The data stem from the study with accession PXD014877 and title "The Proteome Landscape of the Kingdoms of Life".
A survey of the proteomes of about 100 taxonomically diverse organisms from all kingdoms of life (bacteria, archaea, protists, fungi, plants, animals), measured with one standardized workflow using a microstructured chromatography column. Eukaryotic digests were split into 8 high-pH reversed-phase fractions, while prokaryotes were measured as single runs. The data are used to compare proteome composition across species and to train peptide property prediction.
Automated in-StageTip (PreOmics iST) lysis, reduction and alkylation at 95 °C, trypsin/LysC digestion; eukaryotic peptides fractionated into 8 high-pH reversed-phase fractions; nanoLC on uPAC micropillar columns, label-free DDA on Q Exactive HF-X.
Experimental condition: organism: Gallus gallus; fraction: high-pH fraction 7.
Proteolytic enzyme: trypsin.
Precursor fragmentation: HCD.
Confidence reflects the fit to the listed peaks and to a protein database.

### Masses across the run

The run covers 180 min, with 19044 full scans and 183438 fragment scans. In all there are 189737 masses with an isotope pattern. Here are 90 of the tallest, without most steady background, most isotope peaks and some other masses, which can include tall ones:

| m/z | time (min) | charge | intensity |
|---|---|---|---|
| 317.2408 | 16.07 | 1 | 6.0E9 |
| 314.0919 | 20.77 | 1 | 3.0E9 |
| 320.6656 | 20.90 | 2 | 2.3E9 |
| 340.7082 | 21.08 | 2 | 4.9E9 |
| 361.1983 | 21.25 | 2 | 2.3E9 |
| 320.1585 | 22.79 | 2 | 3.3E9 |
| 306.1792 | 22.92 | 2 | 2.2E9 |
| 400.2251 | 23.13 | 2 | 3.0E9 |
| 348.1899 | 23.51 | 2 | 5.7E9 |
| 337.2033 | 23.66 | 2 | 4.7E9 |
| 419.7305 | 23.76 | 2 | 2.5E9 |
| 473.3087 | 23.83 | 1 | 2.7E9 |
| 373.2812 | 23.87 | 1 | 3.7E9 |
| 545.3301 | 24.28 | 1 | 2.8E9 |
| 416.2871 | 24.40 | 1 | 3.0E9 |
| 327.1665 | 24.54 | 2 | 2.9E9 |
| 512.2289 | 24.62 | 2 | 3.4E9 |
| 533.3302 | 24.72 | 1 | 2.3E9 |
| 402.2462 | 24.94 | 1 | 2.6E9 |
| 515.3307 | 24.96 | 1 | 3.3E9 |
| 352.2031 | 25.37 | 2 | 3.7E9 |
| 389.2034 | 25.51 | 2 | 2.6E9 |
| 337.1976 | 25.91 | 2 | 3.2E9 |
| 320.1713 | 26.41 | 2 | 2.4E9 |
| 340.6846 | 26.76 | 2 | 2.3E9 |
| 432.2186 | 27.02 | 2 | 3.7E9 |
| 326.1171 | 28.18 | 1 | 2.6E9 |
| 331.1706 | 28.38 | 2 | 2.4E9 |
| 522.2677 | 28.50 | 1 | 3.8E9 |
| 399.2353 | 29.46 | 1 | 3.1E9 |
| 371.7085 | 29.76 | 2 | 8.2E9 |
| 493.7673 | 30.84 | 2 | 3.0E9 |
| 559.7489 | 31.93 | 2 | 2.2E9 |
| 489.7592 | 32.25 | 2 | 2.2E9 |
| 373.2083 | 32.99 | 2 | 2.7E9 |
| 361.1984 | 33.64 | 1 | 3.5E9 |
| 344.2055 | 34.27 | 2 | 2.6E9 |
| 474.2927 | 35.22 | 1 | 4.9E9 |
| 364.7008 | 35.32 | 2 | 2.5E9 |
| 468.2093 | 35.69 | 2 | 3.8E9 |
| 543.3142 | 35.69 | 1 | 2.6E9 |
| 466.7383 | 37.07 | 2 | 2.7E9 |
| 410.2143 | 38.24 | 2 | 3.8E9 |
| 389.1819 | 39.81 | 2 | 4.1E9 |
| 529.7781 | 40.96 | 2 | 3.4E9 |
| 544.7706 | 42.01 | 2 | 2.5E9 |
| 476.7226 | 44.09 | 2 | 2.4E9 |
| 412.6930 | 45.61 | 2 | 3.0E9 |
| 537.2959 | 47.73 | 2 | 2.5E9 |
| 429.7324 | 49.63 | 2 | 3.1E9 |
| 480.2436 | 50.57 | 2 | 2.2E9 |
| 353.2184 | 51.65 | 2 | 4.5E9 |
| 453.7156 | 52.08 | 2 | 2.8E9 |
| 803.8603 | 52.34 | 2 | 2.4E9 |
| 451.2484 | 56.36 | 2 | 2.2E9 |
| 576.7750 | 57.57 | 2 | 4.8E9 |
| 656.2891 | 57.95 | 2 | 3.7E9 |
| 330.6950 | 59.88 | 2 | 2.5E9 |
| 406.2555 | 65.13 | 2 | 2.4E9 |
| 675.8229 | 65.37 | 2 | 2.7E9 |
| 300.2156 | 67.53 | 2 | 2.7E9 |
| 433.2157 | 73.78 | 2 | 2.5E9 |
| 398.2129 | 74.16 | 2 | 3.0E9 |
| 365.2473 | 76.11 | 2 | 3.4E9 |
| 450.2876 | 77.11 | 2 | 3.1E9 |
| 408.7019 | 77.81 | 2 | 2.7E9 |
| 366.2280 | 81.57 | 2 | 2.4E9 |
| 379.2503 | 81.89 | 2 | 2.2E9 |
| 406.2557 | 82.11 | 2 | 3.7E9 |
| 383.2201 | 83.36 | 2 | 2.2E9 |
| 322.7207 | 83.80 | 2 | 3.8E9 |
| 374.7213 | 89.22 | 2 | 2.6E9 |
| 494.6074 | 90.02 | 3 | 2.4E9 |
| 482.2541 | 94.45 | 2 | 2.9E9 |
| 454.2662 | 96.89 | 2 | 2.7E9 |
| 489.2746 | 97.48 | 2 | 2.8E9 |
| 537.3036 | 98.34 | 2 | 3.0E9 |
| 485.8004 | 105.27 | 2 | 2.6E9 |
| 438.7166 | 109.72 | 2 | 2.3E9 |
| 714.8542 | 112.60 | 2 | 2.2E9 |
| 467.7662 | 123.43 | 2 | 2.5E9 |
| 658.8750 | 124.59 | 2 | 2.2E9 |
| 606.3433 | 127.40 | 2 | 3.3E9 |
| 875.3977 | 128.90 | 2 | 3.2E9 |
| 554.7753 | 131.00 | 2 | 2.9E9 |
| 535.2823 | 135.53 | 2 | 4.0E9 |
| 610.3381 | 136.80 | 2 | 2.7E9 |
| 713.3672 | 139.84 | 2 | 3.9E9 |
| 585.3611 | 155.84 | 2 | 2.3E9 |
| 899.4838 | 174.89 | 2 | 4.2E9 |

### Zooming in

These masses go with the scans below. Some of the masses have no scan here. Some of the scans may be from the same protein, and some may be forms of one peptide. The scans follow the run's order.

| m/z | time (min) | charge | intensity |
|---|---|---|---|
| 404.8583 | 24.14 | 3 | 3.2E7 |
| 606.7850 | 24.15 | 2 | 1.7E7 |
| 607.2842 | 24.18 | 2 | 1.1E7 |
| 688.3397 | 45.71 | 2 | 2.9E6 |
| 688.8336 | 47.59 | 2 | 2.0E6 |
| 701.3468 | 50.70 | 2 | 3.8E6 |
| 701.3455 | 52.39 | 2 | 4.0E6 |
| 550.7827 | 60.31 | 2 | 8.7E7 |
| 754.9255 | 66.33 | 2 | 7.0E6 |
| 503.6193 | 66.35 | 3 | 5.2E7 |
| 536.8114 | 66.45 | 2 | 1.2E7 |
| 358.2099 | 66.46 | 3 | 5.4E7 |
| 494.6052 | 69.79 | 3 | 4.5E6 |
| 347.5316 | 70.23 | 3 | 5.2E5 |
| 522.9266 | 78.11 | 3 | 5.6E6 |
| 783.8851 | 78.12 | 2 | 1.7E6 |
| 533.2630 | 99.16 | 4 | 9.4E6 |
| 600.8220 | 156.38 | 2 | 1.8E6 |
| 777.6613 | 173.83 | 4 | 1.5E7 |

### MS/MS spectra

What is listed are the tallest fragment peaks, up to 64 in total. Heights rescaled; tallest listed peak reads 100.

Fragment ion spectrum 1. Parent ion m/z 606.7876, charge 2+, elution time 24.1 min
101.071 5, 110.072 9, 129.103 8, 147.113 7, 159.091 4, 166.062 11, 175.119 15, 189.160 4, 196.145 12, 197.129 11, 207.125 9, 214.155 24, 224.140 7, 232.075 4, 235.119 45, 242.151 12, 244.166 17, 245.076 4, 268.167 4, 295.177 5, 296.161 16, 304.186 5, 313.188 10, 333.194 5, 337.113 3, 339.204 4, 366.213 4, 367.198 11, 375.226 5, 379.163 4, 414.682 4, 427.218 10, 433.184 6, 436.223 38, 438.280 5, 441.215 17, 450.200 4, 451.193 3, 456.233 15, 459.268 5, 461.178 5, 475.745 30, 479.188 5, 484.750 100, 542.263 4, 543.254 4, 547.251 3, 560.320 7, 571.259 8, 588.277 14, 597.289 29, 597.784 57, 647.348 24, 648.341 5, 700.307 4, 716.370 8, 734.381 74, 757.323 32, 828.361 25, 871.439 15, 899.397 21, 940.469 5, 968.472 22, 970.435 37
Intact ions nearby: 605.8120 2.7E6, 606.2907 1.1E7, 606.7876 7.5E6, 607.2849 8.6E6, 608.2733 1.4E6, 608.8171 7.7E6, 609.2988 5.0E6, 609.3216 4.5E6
Candidate peptides: {"EDPHSSTGGGLR": "90%"}
Matched peaks: 484.75 [y10^2], 734.38 [y8], 597.78 [precursor-H2O^2], 235.12 [internal-PH], 436.22 [y9^2], 475.75 [y10-H2O^2], 647.35 [y7], 871.44 [y9], 175.12 [y1], 427.22 [y9-H2O^2], 207.13 [internal-PH-CO], 110.07 [Imm-H], 716.37 [y8-H2O], 560.32 [y6], 459.27 [y5], 461.18 [b4-H2O], 479.19 [b4], 245.08 [b2], 542.26 [y11^2], 451.19 [a4]
Another precursor seems to contribute: QLAAAGEDSGHR, charge 2, m/z 606.29; its peaks: 242.15 [b2], 313.19 [b3], 456.23 [y4], 571.26 [y5], 757.32 [y7], 828.36 [y8], 899.40 [y9], 970.44 [y10]

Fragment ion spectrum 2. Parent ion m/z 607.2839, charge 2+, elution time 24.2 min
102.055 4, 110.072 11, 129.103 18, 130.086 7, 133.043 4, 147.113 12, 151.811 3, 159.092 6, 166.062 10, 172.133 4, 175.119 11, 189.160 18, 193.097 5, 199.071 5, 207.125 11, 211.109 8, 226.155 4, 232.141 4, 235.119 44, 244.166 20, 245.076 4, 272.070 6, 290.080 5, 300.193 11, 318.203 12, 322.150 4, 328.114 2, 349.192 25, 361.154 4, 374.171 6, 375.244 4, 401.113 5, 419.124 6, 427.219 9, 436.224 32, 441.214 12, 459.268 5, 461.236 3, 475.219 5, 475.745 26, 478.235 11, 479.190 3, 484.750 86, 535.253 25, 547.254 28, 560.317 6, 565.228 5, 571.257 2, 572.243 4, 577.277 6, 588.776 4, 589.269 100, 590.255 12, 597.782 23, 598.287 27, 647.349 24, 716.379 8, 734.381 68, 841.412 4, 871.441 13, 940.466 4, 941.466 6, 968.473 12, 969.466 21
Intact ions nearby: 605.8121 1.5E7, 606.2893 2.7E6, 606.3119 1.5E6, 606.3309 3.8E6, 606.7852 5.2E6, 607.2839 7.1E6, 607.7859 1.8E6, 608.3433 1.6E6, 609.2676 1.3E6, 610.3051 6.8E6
Candidate peptides: {"EDPHSSTGGGLR picked at isotope +1": "99%"}
Matched peaks: 484.75 [y10^2], 734.38 [y8], 436.22 [y9^2], 598.29 [precursor-H2O^2 M+1], 475.75 [y10-H2O^2], 647.35 [y7], 597.78 [precursor-H2O^2], 871.44 [y9], 110.07 [Imm-H], 175.12 [y1], 427.22 [y9-H2O^2], 560.32 [y6], 459.27 [y5], 102.06 [a1], 322.15 [internal-PHS], 245.08 [b2], 479.19 [b4]

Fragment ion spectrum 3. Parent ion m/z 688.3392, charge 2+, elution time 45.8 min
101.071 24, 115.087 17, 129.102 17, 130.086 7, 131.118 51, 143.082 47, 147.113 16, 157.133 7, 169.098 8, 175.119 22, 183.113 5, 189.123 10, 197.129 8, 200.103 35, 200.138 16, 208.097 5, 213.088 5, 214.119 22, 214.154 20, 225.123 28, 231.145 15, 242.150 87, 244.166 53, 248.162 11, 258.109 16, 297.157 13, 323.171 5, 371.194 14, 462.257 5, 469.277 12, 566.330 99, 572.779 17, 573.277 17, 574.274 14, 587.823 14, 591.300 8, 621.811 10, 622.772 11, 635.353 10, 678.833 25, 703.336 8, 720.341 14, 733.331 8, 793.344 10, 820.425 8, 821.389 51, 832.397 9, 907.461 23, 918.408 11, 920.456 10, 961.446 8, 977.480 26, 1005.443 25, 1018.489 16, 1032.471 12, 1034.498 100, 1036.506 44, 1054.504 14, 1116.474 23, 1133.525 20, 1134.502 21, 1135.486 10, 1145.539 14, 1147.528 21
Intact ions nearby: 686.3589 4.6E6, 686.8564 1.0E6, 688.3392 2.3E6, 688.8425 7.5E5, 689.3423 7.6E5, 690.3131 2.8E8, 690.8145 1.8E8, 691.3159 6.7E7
Candidate peptides: {"AAAQGGVTEEDVTK": "99%"}
Matched peaks: 1034.50 [y10], 821.39 [y7], 143.08 [b2], 977.48 [y9], 101.07 [Imm-Q], 214.12 [b3], 573.28 [y11-H2O^2 M+1], 129.10 [y1-H2O], 115.09 [a2], 572.78 [y11-H2O^2], 147.11 [y1], 1145.54 [y11-NH3], 574.27 [y5-NH3], 720.34 [y6], 248.16 [y2], 920.46 [y8], 591.30 [y5], 130.09 [y1-NH3], 462.26 [y4]

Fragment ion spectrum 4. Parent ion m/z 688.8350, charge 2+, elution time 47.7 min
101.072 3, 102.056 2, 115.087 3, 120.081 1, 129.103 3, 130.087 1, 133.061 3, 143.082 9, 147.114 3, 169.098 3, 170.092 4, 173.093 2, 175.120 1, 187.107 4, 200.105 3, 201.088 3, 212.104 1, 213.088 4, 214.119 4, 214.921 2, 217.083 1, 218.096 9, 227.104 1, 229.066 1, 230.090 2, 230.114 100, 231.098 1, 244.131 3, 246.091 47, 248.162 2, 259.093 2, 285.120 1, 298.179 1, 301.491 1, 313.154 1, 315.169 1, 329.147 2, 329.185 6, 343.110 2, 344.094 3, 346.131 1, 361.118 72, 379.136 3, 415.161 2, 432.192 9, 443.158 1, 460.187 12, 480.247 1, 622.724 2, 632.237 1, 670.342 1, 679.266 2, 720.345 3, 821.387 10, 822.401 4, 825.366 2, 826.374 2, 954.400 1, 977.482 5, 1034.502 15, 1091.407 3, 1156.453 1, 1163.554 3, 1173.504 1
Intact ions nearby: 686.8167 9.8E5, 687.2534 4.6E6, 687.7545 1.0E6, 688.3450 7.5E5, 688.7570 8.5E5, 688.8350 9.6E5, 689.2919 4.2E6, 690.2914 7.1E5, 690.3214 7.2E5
Against scan 3, the neutral mass is about 0.99 Da heavier. Recurring here: that scan's b2, b3, y1, y2, y6, y7, y9 and y10.
Candidate peptides: {"AAAQ[+0.9840]GGVTEEDVTK": "60%", "AAAQGGVTEEDVTK picked at isotope +1": "25%"}
Matched peaks for the first candidate: 1034.50 [y10], 821.39 [y7], 143.08 [b2], 977.48 [y9], 214.12 [b3], 129.10 [y1-H2O], 1163.55 [y11], 115.09 [a2], 147.11 [y1], 720.35 [y6], 102.06 [Imm-E], 248.16 [y2], 130.09 [y1-NH3]

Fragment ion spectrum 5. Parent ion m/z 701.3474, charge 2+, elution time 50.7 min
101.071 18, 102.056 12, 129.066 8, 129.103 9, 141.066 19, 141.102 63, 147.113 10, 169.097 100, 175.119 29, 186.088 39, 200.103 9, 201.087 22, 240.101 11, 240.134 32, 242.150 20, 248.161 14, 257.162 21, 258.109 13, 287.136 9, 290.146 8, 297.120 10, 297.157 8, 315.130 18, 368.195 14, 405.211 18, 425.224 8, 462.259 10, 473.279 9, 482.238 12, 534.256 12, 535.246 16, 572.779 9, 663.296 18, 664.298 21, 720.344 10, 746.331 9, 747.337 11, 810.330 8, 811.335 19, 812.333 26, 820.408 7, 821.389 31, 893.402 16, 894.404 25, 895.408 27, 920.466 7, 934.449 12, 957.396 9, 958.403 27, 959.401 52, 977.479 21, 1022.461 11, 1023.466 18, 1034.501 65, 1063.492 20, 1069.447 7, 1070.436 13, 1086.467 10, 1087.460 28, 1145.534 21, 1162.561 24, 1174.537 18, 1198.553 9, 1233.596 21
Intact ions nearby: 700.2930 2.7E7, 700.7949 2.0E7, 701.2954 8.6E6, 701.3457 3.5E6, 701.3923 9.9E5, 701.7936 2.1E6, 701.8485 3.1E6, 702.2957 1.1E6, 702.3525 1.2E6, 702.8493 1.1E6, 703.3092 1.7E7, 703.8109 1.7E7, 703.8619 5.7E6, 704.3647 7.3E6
Compared with scan 3, this peptide measures about 26.02 Da heavier. The peaks in common include scan 3's y1, y2, y4, y6, y7, y8, y9 and y10. Shifted by that mass: scan 3's b2 to 169.10, b3 to 240.13.
Candidate peptides: {"[+26.0157]-AAAQGGVTEEDVTK": "85%", "anything else": "15%"}
Matched peaks: 169.10 [b2], 1034.50 [y10], 141.10 [a2], 240.13 [b3], 821.39 [y7], 1162.56 [y11], 1233.60 [y12], 1145.53 [y11-NH3], 977.48 [y9], 101.07 [Imm-Q], 248.16 [y2], 368.20 [b4], 482.24 [b6], 102.06 [Imm-E], 720.34 [y6], 462.26 [y4], 147.11 [y1], 572.78 [y11-H2O^2], 129.10 [y1-H2O], 920.47 [y8]

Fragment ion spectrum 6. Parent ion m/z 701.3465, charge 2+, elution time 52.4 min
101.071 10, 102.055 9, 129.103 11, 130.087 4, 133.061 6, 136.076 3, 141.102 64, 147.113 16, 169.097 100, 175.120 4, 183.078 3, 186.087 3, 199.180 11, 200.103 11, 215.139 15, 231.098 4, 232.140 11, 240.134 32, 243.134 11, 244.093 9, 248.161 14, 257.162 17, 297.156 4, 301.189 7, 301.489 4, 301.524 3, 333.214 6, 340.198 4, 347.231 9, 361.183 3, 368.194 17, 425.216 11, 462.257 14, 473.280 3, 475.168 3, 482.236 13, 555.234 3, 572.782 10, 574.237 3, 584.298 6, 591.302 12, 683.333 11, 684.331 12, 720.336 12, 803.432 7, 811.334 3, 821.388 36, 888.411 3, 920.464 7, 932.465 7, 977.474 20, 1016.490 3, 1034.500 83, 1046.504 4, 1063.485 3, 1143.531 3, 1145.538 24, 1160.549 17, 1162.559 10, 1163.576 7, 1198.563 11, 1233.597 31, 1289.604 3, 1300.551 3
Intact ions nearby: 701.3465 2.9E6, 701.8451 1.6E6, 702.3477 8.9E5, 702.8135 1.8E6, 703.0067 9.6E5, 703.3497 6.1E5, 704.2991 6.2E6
The same precursor as scan 5, but 2 min later. Shared peaks include that scan's y4, y6, y7, y8, y9, y10, y11 and y12.
Candidate peptides: {"[+26.0157]-AAAQGGVTEEDVTK": "90%"}
Matched peaks: 169.10 [b2], 1034.50 [y10], 141.10 [a2], 821.39 [y7], 240.13 [b3], 1233.60 [y12], 1145.54 [y11-NH3], 977.47 [y9], 368.19 [b4], 147.11 [y1], 248.16 [y2], 462.26 [y4], 482.24 [b6], 720.34 [y6], 591.30 [y5], 425.22 [b5], 200.10 [internal-AQ], 129.10 [y1-H2O], 1162.56 [y11], 572.78 [y11-H2O^2], 101.07 [Imm-Q], 102.06 [Imm-E], 347.23 [y3], 920.46 [y8], 231.10 [internal-TE], 130.09 [y1-NH3], 340.20 [a4], 186.09 [internal-QG], 475.17 [internal-TEED], 1016.49 [y10-H2O]

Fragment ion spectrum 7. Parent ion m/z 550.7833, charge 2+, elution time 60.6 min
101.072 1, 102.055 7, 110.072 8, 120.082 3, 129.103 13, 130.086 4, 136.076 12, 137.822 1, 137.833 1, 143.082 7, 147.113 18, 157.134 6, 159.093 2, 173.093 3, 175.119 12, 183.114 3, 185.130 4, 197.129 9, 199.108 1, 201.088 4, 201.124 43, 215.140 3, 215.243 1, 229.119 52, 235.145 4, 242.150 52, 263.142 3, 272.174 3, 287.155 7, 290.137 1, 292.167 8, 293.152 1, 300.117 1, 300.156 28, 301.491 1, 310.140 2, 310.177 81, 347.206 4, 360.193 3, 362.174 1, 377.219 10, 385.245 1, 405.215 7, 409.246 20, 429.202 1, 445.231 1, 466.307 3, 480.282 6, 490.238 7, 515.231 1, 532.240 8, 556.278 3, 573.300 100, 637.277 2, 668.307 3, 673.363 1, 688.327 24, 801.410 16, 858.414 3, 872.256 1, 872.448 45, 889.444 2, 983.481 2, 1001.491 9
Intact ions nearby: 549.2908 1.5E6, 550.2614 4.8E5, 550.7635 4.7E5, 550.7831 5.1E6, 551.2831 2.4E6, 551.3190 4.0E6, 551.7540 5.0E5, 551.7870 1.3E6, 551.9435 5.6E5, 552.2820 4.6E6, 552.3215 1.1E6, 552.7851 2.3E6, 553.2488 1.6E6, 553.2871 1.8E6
Candidate peptides: {"VEALDPETAR": "98%"}
Matched peaks: 573.30 [y5], 229.12 [b2], 872.45 [y8], 201.12 [a2], 300.16 [b3], 688.33 [y6], 801.41 [y7], 175.12 [y1], 1001.49 [y9], 287.16 [y5^2], 102.06 [Imm-E], 157.13 [internal-AL-CO], 201.09 [internal-EA], 347.21 [y3], 185.13 [internal-AL], 556.28 [y5-NH3], 173.09 [internal-TA], 983.48 [y9-H2O], 429.20 [internal-EALD]

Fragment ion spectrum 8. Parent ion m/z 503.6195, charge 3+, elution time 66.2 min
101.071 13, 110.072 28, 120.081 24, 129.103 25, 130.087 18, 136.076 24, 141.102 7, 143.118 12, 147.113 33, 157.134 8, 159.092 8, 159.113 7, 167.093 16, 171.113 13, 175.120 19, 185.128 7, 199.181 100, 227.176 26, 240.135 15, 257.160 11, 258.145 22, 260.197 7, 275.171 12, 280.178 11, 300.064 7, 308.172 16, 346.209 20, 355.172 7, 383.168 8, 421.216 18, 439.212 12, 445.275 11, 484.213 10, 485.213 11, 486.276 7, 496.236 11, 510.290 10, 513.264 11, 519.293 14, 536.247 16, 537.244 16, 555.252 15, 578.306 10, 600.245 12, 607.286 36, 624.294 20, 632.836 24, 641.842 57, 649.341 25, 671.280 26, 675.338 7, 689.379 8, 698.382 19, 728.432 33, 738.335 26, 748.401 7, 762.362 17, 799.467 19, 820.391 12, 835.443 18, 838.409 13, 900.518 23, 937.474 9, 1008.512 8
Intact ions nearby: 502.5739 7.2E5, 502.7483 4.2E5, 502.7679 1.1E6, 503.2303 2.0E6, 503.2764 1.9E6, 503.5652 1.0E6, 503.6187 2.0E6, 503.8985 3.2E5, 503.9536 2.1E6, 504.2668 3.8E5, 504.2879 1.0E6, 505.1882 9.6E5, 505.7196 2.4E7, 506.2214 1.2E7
Candidate peptides: {"LLSGTHTAPSVVAQK": "99%"}
Matched peaks: 199.18 [a2], 641.84 [y13^2], 147.11 [y1], 728.43 [y7], 110.07 [Imm-H], 227.18 [b2], 129.10 [y1-H2O], 632.84 [y13-H2O^2], 900.52 [y9], 258.15 [y2-NH3], 346.21 [y3], 698.38 [y14^2], 799.47 [y8], 130.09 [y1-NH3], 519.29 [y10^2], 171.11 [internal-VA], 101.07 [Imm-Q], 143.12 [internal-VA-CO], 275.17 [y2], 445.28 [y4], 257.16 [y2-H2O], 510.29 [y10-H2O^2], 383.17 [internal-SGTH], 689.38 [y14-H2O^2]

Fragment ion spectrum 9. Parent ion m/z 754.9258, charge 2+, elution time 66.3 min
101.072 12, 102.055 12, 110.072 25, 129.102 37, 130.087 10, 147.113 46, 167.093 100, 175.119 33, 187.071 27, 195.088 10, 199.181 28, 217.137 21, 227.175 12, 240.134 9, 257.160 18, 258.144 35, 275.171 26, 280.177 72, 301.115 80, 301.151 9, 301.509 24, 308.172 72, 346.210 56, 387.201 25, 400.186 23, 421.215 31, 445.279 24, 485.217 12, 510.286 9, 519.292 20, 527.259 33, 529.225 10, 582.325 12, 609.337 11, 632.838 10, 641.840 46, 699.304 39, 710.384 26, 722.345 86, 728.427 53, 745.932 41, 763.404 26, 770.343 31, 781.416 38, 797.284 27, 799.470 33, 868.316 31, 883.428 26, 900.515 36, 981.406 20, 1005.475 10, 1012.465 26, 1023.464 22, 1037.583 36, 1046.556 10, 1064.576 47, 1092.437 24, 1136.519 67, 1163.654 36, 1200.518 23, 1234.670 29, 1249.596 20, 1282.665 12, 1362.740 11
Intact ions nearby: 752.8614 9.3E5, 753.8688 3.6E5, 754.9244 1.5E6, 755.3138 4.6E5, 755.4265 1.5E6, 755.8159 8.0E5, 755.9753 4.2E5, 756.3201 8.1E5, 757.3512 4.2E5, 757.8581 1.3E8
Same neutral mass as scan 8, at another charge and at about the same time. The peaks in common include that scan's y2, y3, y4, y7, y8, y9, y10^2 and y13^2.
Candidate peptides: {"LLSGTHTAPSVVAQK": "99%"}
Matched peaks: 346.21 [y3], 728.43 [y7], 1064.58 [b11], 641.84 [y13^2], 147.11 [y1], 745.93 [precursor-H2O^2], 781.42 [b8], 129.10 [y1-H2O], 1163.65 [b12], 900.52 [y9], 1037.58 [y10], 258.14 [y2-NH3], 799.47 [y8], 1234.67 [b13], 199.18 [a2], 275.17 [y2], 710.38 [b7], 763.40 [b8-H2O], 110.07 [Imm-H], 445.28 [y4], 519.29 [y10^2], 257.16 [y2-H2O], 227.18 [b2], 1282.67 [y13], 101.07 [Imm-Q], 582.33 [b12^2], 1362.74 [b14], 609.34 [b6], 1046.56 [b11-H2O], 632.84 [y13-H2O^2], 130.09 [y1-NH3], 510.29 [y10-H2O^2]

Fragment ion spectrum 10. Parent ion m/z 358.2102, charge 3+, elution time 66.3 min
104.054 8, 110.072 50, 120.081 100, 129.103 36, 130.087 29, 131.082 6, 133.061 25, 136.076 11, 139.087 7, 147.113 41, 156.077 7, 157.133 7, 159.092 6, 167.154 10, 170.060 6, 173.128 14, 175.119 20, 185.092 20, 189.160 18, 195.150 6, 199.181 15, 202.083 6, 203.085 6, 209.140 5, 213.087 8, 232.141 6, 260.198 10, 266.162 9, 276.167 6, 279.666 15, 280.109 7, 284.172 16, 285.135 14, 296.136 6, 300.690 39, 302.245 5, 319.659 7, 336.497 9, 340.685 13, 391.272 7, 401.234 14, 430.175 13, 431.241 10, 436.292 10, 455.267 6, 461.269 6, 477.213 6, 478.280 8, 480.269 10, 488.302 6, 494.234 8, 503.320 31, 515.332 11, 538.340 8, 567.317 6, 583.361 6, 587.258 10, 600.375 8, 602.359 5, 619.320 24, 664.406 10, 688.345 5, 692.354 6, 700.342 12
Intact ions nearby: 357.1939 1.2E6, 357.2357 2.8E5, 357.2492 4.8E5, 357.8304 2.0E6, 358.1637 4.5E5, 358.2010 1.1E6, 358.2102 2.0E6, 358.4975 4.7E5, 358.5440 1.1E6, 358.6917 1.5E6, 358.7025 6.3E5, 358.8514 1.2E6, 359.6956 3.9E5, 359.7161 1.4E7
Candidate peptides: {"LGTHYQIIK": "99%"}
Matched peaks: 110.07 [Imm-H], 147.11 [y1], 129.10 [y1-H2O], 130.09 [y1-NH3], 401.23 [y6^2], 700.34 [b6], 136.08 [Imm-Y], 260.20 [y2], 664.41 [y5], 480.27 [y8^2], 296.14 [internal-GTH]

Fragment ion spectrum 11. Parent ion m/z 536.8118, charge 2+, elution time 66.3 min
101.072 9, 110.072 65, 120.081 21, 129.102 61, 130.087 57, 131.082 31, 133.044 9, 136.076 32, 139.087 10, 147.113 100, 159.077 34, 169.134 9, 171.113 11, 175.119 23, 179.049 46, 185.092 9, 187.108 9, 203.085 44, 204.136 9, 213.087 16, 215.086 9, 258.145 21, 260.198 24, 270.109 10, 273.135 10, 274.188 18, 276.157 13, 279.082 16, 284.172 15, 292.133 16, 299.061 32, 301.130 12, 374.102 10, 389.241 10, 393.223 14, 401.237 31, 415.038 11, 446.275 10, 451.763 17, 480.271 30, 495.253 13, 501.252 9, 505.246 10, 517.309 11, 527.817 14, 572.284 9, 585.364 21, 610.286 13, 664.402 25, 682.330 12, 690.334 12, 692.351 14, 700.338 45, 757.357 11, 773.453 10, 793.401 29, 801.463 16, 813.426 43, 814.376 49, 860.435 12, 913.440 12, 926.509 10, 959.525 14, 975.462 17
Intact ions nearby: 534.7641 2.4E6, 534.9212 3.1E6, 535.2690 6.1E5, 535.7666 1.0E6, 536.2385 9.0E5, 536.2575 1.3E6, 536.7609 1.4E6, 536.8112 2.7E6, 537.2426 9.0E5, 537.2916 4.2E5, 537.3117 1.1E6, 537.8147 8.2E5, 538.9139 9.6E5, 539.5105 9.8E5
The same neutral mass as scan 10, in a different charge state and at about the same time. Recurring here: scan 10's b6, y1, y2, y5, y6^2 and y8^2.
Candidate peptides: {"LGTHYQIIK": "99%"}
Matched peaks: 147.11 [y1], 110.07 [Imm-H], 129.10 [y1-H2O], 130.09 [y1-NH3], 700.34 [b6], 813.43 [b7], 136.08 [Imm-Y], 401.24 [y6^2], 480.27 [y8^2], 664.40 [y5], 260.20 [y2], 451.76 [y7^2], 801.46 [y6], 959.53 [y8], 682.33 [b6-H2O], 171.11 [b2], 926.51 [b8], 572.28 [b5], 101.07 [Imm-Q]

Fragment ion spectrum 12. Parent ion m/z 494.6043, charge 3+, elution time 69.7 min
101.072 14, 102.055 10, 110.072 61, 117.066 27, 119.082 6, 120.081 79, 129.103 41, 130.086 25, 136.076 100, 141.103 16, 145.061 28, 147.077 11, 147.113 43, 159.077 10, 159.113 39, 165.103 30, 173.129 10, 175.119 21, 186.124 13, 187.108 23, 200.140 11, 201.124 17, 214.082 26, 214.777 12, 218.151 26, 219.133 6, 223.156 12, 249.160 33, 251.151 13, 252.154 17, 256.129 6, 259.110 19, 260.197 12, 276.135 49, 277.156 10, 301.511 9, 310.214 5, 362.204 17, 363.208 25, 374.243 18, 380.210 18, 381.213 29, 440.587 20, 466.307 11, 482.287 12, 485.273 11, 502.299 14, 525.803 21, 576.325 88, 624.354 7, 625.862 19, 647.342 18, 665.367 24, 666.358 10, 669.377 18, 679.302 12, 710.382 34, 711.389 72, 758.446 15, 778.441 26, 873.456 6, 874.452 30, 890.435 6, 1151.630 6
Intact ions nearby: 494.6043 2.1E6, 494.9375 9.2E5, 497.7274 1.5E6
Candidate peptides: {"GSSVTSK[+57.0215]LYQGVAK": "75%", "anything else": "25%"}
Matched peaks: 136.08 [Imm-Y], 576.33 [y10^2], 147.11 [y1], 129.10 [y1-H2O], 159.11 [y3^2], 249.16 [internal-LY-CO], 381.21 [y7-NH3^2], 145.06 [b2], 117.07 [a2], 778.44 [y7], 218.15 [y2], 214.08 [b3-H2O], 130.09 [y1-NH3], 665.37 [y6], 187.11 [internal-SV], 525.80 [y9^2], 625.86 [y11^2], 374.24 [y4], 669.38 [y12^2], 201.12 [y2-NH3], 101.07 [Imm-Q], 502.30 [y5], 482.29 [y8^2], 200.14 [y2-H2O], 485.27 [y5-NH3], 277.16 [internal-LY]

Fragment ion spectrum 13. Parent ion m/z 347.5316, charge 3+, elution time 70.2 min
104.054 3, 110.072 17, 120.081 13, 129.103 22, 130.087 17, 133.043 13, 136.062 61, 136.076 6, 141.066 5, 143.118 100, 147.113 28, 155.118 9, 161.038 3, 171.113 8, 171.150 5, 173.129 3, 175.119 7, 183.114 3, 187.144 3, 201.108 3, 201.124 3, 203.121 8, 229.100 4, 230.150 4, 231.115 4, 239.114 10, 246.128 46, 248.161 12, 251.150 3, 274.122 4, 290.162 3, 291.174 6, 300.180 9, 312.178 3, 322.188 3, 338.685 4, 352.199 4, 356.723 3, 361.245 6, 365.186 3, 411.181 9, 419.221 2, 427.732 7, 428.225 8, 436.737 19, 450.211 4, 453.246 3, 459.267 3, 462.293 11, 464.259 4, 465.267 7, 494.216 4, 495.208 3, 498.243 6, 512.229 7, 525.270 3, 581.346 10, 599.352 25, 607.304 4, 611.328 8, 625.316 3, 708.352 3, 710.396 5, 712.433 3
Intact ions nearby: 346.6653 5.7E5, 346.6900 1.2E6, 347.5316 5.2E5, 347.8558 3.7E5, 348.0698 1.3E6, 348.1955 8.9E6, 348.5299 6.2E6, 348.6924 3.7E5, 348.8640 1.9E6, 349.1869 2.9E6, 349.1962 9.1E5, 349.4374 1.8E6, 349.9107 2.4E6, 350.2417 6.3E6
Candidate peptides: {"VMVVLGEHR picked at isotope +1": "75%", "anything else": "25%"}
Matched peaks: 599.35 [b6], 110.07 [Imm-H], 581.35 [b6-H2O], 611.33 [y5], 203.12 [a2], 175.12 [y1], 498.24 [y4], 710.40 [y6], 231.12 [b2], 104.05 [Imm-M], 312.18 [y2]

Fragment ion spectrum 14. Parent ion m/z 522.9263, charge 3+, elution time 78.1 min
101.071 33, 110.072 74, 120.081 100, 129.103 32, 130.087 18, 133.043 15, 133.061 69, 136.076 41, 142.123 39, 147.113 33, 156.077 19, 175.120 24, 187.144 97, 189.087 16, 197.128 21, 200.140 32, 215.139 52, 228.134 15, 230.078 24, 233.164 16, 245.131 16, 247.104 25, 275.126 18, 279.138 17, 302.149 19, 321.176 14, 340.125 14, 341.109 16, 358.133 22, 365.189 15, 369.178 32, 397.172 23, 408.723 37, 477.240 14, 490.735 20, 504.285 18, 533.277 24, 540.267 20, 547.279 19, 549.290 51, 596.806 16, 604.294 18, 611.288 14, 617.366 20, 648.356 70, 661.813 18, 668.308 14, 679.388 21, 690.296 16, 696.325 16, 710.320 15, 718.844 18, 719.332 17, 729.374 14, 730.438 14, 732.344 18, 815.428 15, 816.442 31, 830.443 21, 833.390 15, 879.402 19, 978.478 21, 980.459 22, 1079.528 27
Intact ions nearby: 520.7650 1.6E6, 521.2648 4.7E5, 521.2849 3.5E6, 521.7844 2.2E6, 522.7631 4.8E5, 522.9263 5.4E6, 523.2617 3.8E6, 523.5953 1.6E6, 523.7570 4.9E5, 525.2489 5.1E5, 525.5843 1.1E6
Candidate peptides: {"ITSEQLHHFVQNN": "75%", "anything else": "25%"}
Matched peaks: 120.08 [Imm-F], 187.14 [a2], 110.07 [Imm-H], 133.06 [y1], 215.14 [b2], 101.07 [Imm-Q], 247.10 [y2], 230.08 [y2-NH3], 358.13 [y3-NH3], 197.13 [b2-H2O], 547.28 [b9^2], 596.81 [b10^2], 668.31 [y11-NH3^2]

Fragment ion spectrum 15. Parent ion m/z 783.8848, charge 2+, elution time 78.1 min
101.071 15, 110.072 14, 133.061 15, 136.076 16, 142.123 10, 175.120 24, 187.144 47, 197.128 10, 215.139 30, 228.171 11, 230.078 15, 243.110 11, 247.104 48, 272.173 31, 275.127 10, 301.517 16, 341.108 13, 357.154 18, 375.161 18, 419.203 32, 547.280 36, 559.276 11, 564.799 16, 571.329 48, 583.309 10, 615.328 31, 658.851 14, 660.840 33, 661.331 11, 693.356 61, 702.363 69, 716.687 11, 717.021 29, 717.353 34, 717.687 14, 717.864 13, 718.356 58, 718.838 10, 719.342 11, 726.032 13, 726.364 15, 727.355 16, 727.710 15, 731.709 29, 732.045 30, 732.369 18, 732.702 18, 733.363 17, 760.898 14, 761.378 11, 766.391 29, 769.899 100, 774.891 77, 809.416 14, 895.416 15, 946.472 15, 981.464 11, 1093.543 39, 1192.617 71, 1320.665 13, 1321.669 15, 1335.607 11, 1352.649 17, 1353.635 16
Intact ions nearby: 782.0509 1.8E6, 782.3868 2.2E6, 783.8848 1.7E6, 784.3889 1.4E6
Candidate peptides: {"ITSEQLHHFVQNN": "99%"}
Matched peaks: 774.89 [precursor-H2O^2], 1192.62 [b10], 247.10 [y2], 187.14 [a2], 1093.54 [b9], 547.28 [b9^2], 660.84 [b11^2], 215.14 [b2], 357.15 [y3-H2O], 375.16 [y3], 1352.65 [y11], 727.36 [y12^2], 101.07 [Imm-Q], 230.08 [y2-NH3], 133.06 [y1], 1321.67 [b11 M+1], 946.47 [b8], 895.42 [y7], 110.07 [Imm-H], 809.42 [b7], 717.86 [b12^2], 1320.67 [b11], 1335.61 [y11-NH3], 559.28 [b5], 719.34 [y12-NH3^2 M+1], 197.13 [b2-H2O], 718.84 [y12-NH3^2]

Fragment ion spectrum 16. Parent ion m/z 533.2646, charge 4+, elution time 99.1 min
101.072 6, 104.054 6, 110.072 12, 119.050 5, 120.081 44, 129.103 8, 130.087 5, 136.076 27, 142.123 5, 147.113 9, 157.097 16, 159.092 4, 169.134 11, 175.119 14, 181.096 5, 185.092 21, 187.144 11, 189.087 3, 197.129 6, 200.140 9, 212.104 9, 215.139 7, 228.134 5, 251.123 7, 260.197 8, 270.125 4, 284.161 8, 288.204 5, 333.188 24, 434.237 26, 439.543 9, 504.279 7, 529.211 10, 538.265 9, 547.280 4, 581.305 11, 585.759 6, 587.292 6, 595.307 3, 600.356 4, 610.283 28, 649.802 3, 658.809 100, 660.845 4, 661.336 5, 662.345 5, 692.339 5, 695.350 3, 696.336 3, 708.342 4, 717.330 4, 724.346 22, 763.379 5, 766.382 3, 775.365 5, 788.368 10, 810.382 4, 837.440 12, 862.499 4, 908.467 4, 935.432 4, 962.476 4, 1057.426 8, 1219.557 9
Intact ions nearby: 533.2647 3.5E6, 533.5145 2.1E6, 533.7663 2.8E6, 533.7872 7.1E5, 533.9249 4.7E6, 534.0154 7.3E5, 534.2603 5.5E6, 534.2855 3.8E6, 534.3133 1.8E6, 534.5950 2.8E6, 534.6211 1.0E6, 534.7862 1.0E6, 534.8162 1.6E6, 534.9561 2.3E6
Candidate peptides: {"ITSEQLHHFVQN[+0.9840]NFTSAR": "45%", "ITSEQLHHFVQNN[+0.9840]FTSAR": "35%", "anything else": "20%"}
Matched peaks for the first candidate: 120.08 [Imm-F], 434.24 [y4], 333.19 [y3], 175.12 [y1], 110.07 [Imm-H], 187.14 [a2], 581.31 [y5], 284.16 [b3-H2O], 215.14 [b2], 197.13 [b2-H2O], 101.07 [Imm-Q], 810.38 [y7], 660.85 [b11^2], 547.28 [b9^2], 695.35 [y6]

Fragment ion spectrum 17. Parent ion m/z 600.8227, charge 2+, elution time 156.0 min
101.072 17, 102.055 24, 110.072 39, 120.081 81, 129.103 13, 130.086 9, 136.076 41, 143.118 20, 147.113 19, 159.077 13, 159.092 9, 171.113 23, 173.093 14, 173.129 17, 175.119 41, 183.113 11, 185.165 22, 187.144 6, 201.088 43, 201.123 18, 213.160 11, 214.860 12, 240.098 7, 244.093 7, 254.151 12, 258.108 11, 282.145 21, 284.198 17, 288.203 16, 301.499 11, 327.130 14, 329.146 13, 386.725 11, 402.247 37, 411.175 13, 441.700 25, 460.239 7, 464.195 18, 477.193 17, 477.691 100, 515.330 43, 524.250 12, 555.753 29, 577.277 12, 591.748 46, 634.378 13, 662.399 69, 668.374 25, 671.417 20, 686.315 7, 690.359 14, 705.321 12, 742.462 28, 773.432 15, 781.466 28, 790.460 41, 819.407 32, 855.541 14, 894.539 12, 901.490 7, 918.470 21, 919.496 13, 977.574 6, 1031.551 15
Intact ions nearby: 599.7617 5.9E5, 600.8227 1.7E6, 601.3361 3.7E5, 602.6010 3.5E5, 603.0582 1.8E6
Candidate peptides: {"[-17.0265]-QVAEQFLNIR": "99%"}
Matched peaks: 120.08 [Imm-F], 662.40 [y5], 515.33 [y4], 790.46 [y6], 175.12 [y1], 402.25 [y3], 102.06 [Imm-E], 282.15 [b3], 101.07 [Imm-Q], 288.20 [y2], 773.43 [y6-NH3], 329.15 [internal-AEQ], 919.50 [y7], 254.15 [a3], 183.11 [a2], 686.32 [b6], 901.49 [y7-H2O]

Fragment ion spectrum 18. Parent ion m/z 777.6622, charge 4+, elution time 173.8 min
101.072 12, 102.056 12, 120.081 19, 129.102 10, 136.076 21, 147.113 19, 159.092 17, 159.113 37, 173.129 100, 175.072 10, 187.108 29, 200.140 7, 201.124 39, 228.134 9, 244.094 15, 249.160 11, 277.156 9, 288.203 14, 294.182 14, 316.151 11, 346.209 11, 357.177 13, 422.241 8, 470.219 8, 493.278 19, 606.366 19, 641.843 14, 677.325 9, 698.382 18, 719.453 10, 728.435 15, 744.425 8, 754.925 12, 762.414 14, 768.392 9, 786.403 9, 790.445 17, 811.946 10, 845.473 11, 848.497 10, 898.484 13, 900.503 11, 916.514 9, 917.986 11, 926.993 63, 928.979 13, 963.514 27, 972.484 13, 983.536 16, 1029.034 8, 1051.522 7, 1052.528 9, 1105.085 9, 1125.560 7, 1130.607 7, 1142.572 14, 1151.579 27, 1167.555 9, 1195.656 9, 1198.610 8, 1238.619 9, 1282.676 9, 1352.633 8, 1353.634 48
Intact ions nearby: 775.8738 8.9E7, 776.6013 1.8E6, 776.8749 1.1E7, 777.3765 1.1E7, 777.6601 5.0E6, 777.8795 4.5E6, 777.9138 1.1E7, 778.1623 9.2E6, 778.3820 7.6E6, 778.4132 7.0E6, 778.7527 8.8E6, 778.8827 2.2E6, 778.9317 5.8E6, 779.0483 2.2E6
Relative to scan 9, the neutral mass is about 1598.78 Da heavier. The peaks in common include that scan's y1, y3, y7, y13 and y13^2.
Candidate peptides: {"SVETAQGLLNEIGSEALLSGTHTAPSVVAQK": "99%"}
Matched peaks: 926.99 [y19^2], 159.11 [a2], 187.11 [b2], 147.11 [y1], 698.38 [y14^2], 790.45 [y16^2], 983.54 [y20^2], 728.44 [y7], 641.84 [y13^2], 1142.57 [b11], 357.18 [internal-LNE], 898.48 [y18^2], 101.07 [Imm-Q], 102.06 [Imm-E], 754.93 [y15^2], 316.15 [b3], 917.99 [y19-H2O^2], 346.21 [y3], 129.10 [y1-H2O], 1195.66 [y12], 768.39 [b8-H2O], 1282.68 [y13], 1105.09 [y22^2], 786.40 [b8], 1238.62 [b12-NH3]

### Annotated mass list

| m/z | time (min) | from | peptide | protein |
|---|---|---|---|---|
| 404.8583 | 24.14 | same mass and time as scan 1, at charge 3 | EDPHSSTGGGLR | GPKOW |
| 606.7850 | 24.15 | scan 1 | EDPHSSTGGGLR | GPKOW |
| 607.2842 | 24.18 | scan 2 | EDPHSSTGGGLR picked at isotope +1 | GPKOW |
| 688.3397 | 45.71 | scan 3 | AAAQGGVTEEDVTK | UQCRC2 |
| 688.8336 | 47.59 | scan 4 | AAAQ[+0.9840]GGVTEEDVTK (uncertain) | UQCRC2 |
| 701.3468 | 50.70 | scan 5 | [+26.0157]-AAAQGGVTEEDVTK | UQCRC2 |
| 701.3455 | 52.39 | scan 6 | [+26.0157]-AAAQGGVTEEDVTK | UQCRC2 |
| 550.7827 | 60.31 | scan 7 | VEALDPETAR | GPKOW |
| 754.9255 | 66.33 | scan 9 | LLSGTHTAPSVVAQK | UQCRC2 |
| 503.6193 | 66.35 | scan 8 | LLSGTHTAPSVVAQK | UQCRC2 |
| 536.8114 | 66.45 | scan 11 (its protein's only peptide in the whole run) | LGTHYQIIK | POGLUT1 (rests on one peptide) |
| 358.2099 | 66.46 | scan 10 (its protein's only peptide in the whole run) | LGTHYQIIK | POGLUT1 (rests on one peptide) |
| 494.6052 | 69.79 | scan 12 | GSSVTSK[+57.0215]LYQGVAK (uncertain) | UQCRC2, if the peptide is right |
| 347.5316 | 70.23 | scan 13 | VMVVLGEHR picked at isotope +1 (uncertain) | GPKOW, if the peptide is right |
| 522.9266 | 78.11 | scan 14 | ITSEQLHHFVQNN (uncertain) | UQCRC2, if the peptide is right |
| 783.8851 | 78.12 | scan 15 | ITSEQLHHFVQNN | UQCRC2 |
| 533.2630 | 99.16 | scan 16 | ITSEQLHHFVQN[+0.9840]NFTSAR (site uncertain) | UQCRC2 |
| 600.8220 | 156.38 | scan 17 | [-17.0265]-QVAEQFLNIR | UQCRC2 |
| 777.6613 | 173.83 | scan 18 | SVETAQGLLNEIGSEALLSGTHTAPSVVAQK | UQCRC2 |

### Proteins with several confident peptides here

- Scans 1, 2 and 7: 2 peptides of G-patch domain and KOW motifs-containing protein (GPKOW, A0A8V0XD71). These scans cover residues 235-246 and 265-274 of its 505 residues. Scan 13 may belong here too.
- Scans 3, 4, 5, 6, 8, 9, 15, 16, 17 and 18: 6 peptides of Cytochrome b-c1 complex subunit 2, mitochondrial (UQCRC2, A0A8V0YZL1). These scans cover residues 237-254, 269-278, 397-410 and 422-452 of its 490 residues. Scans 12 and 14 may belong here too.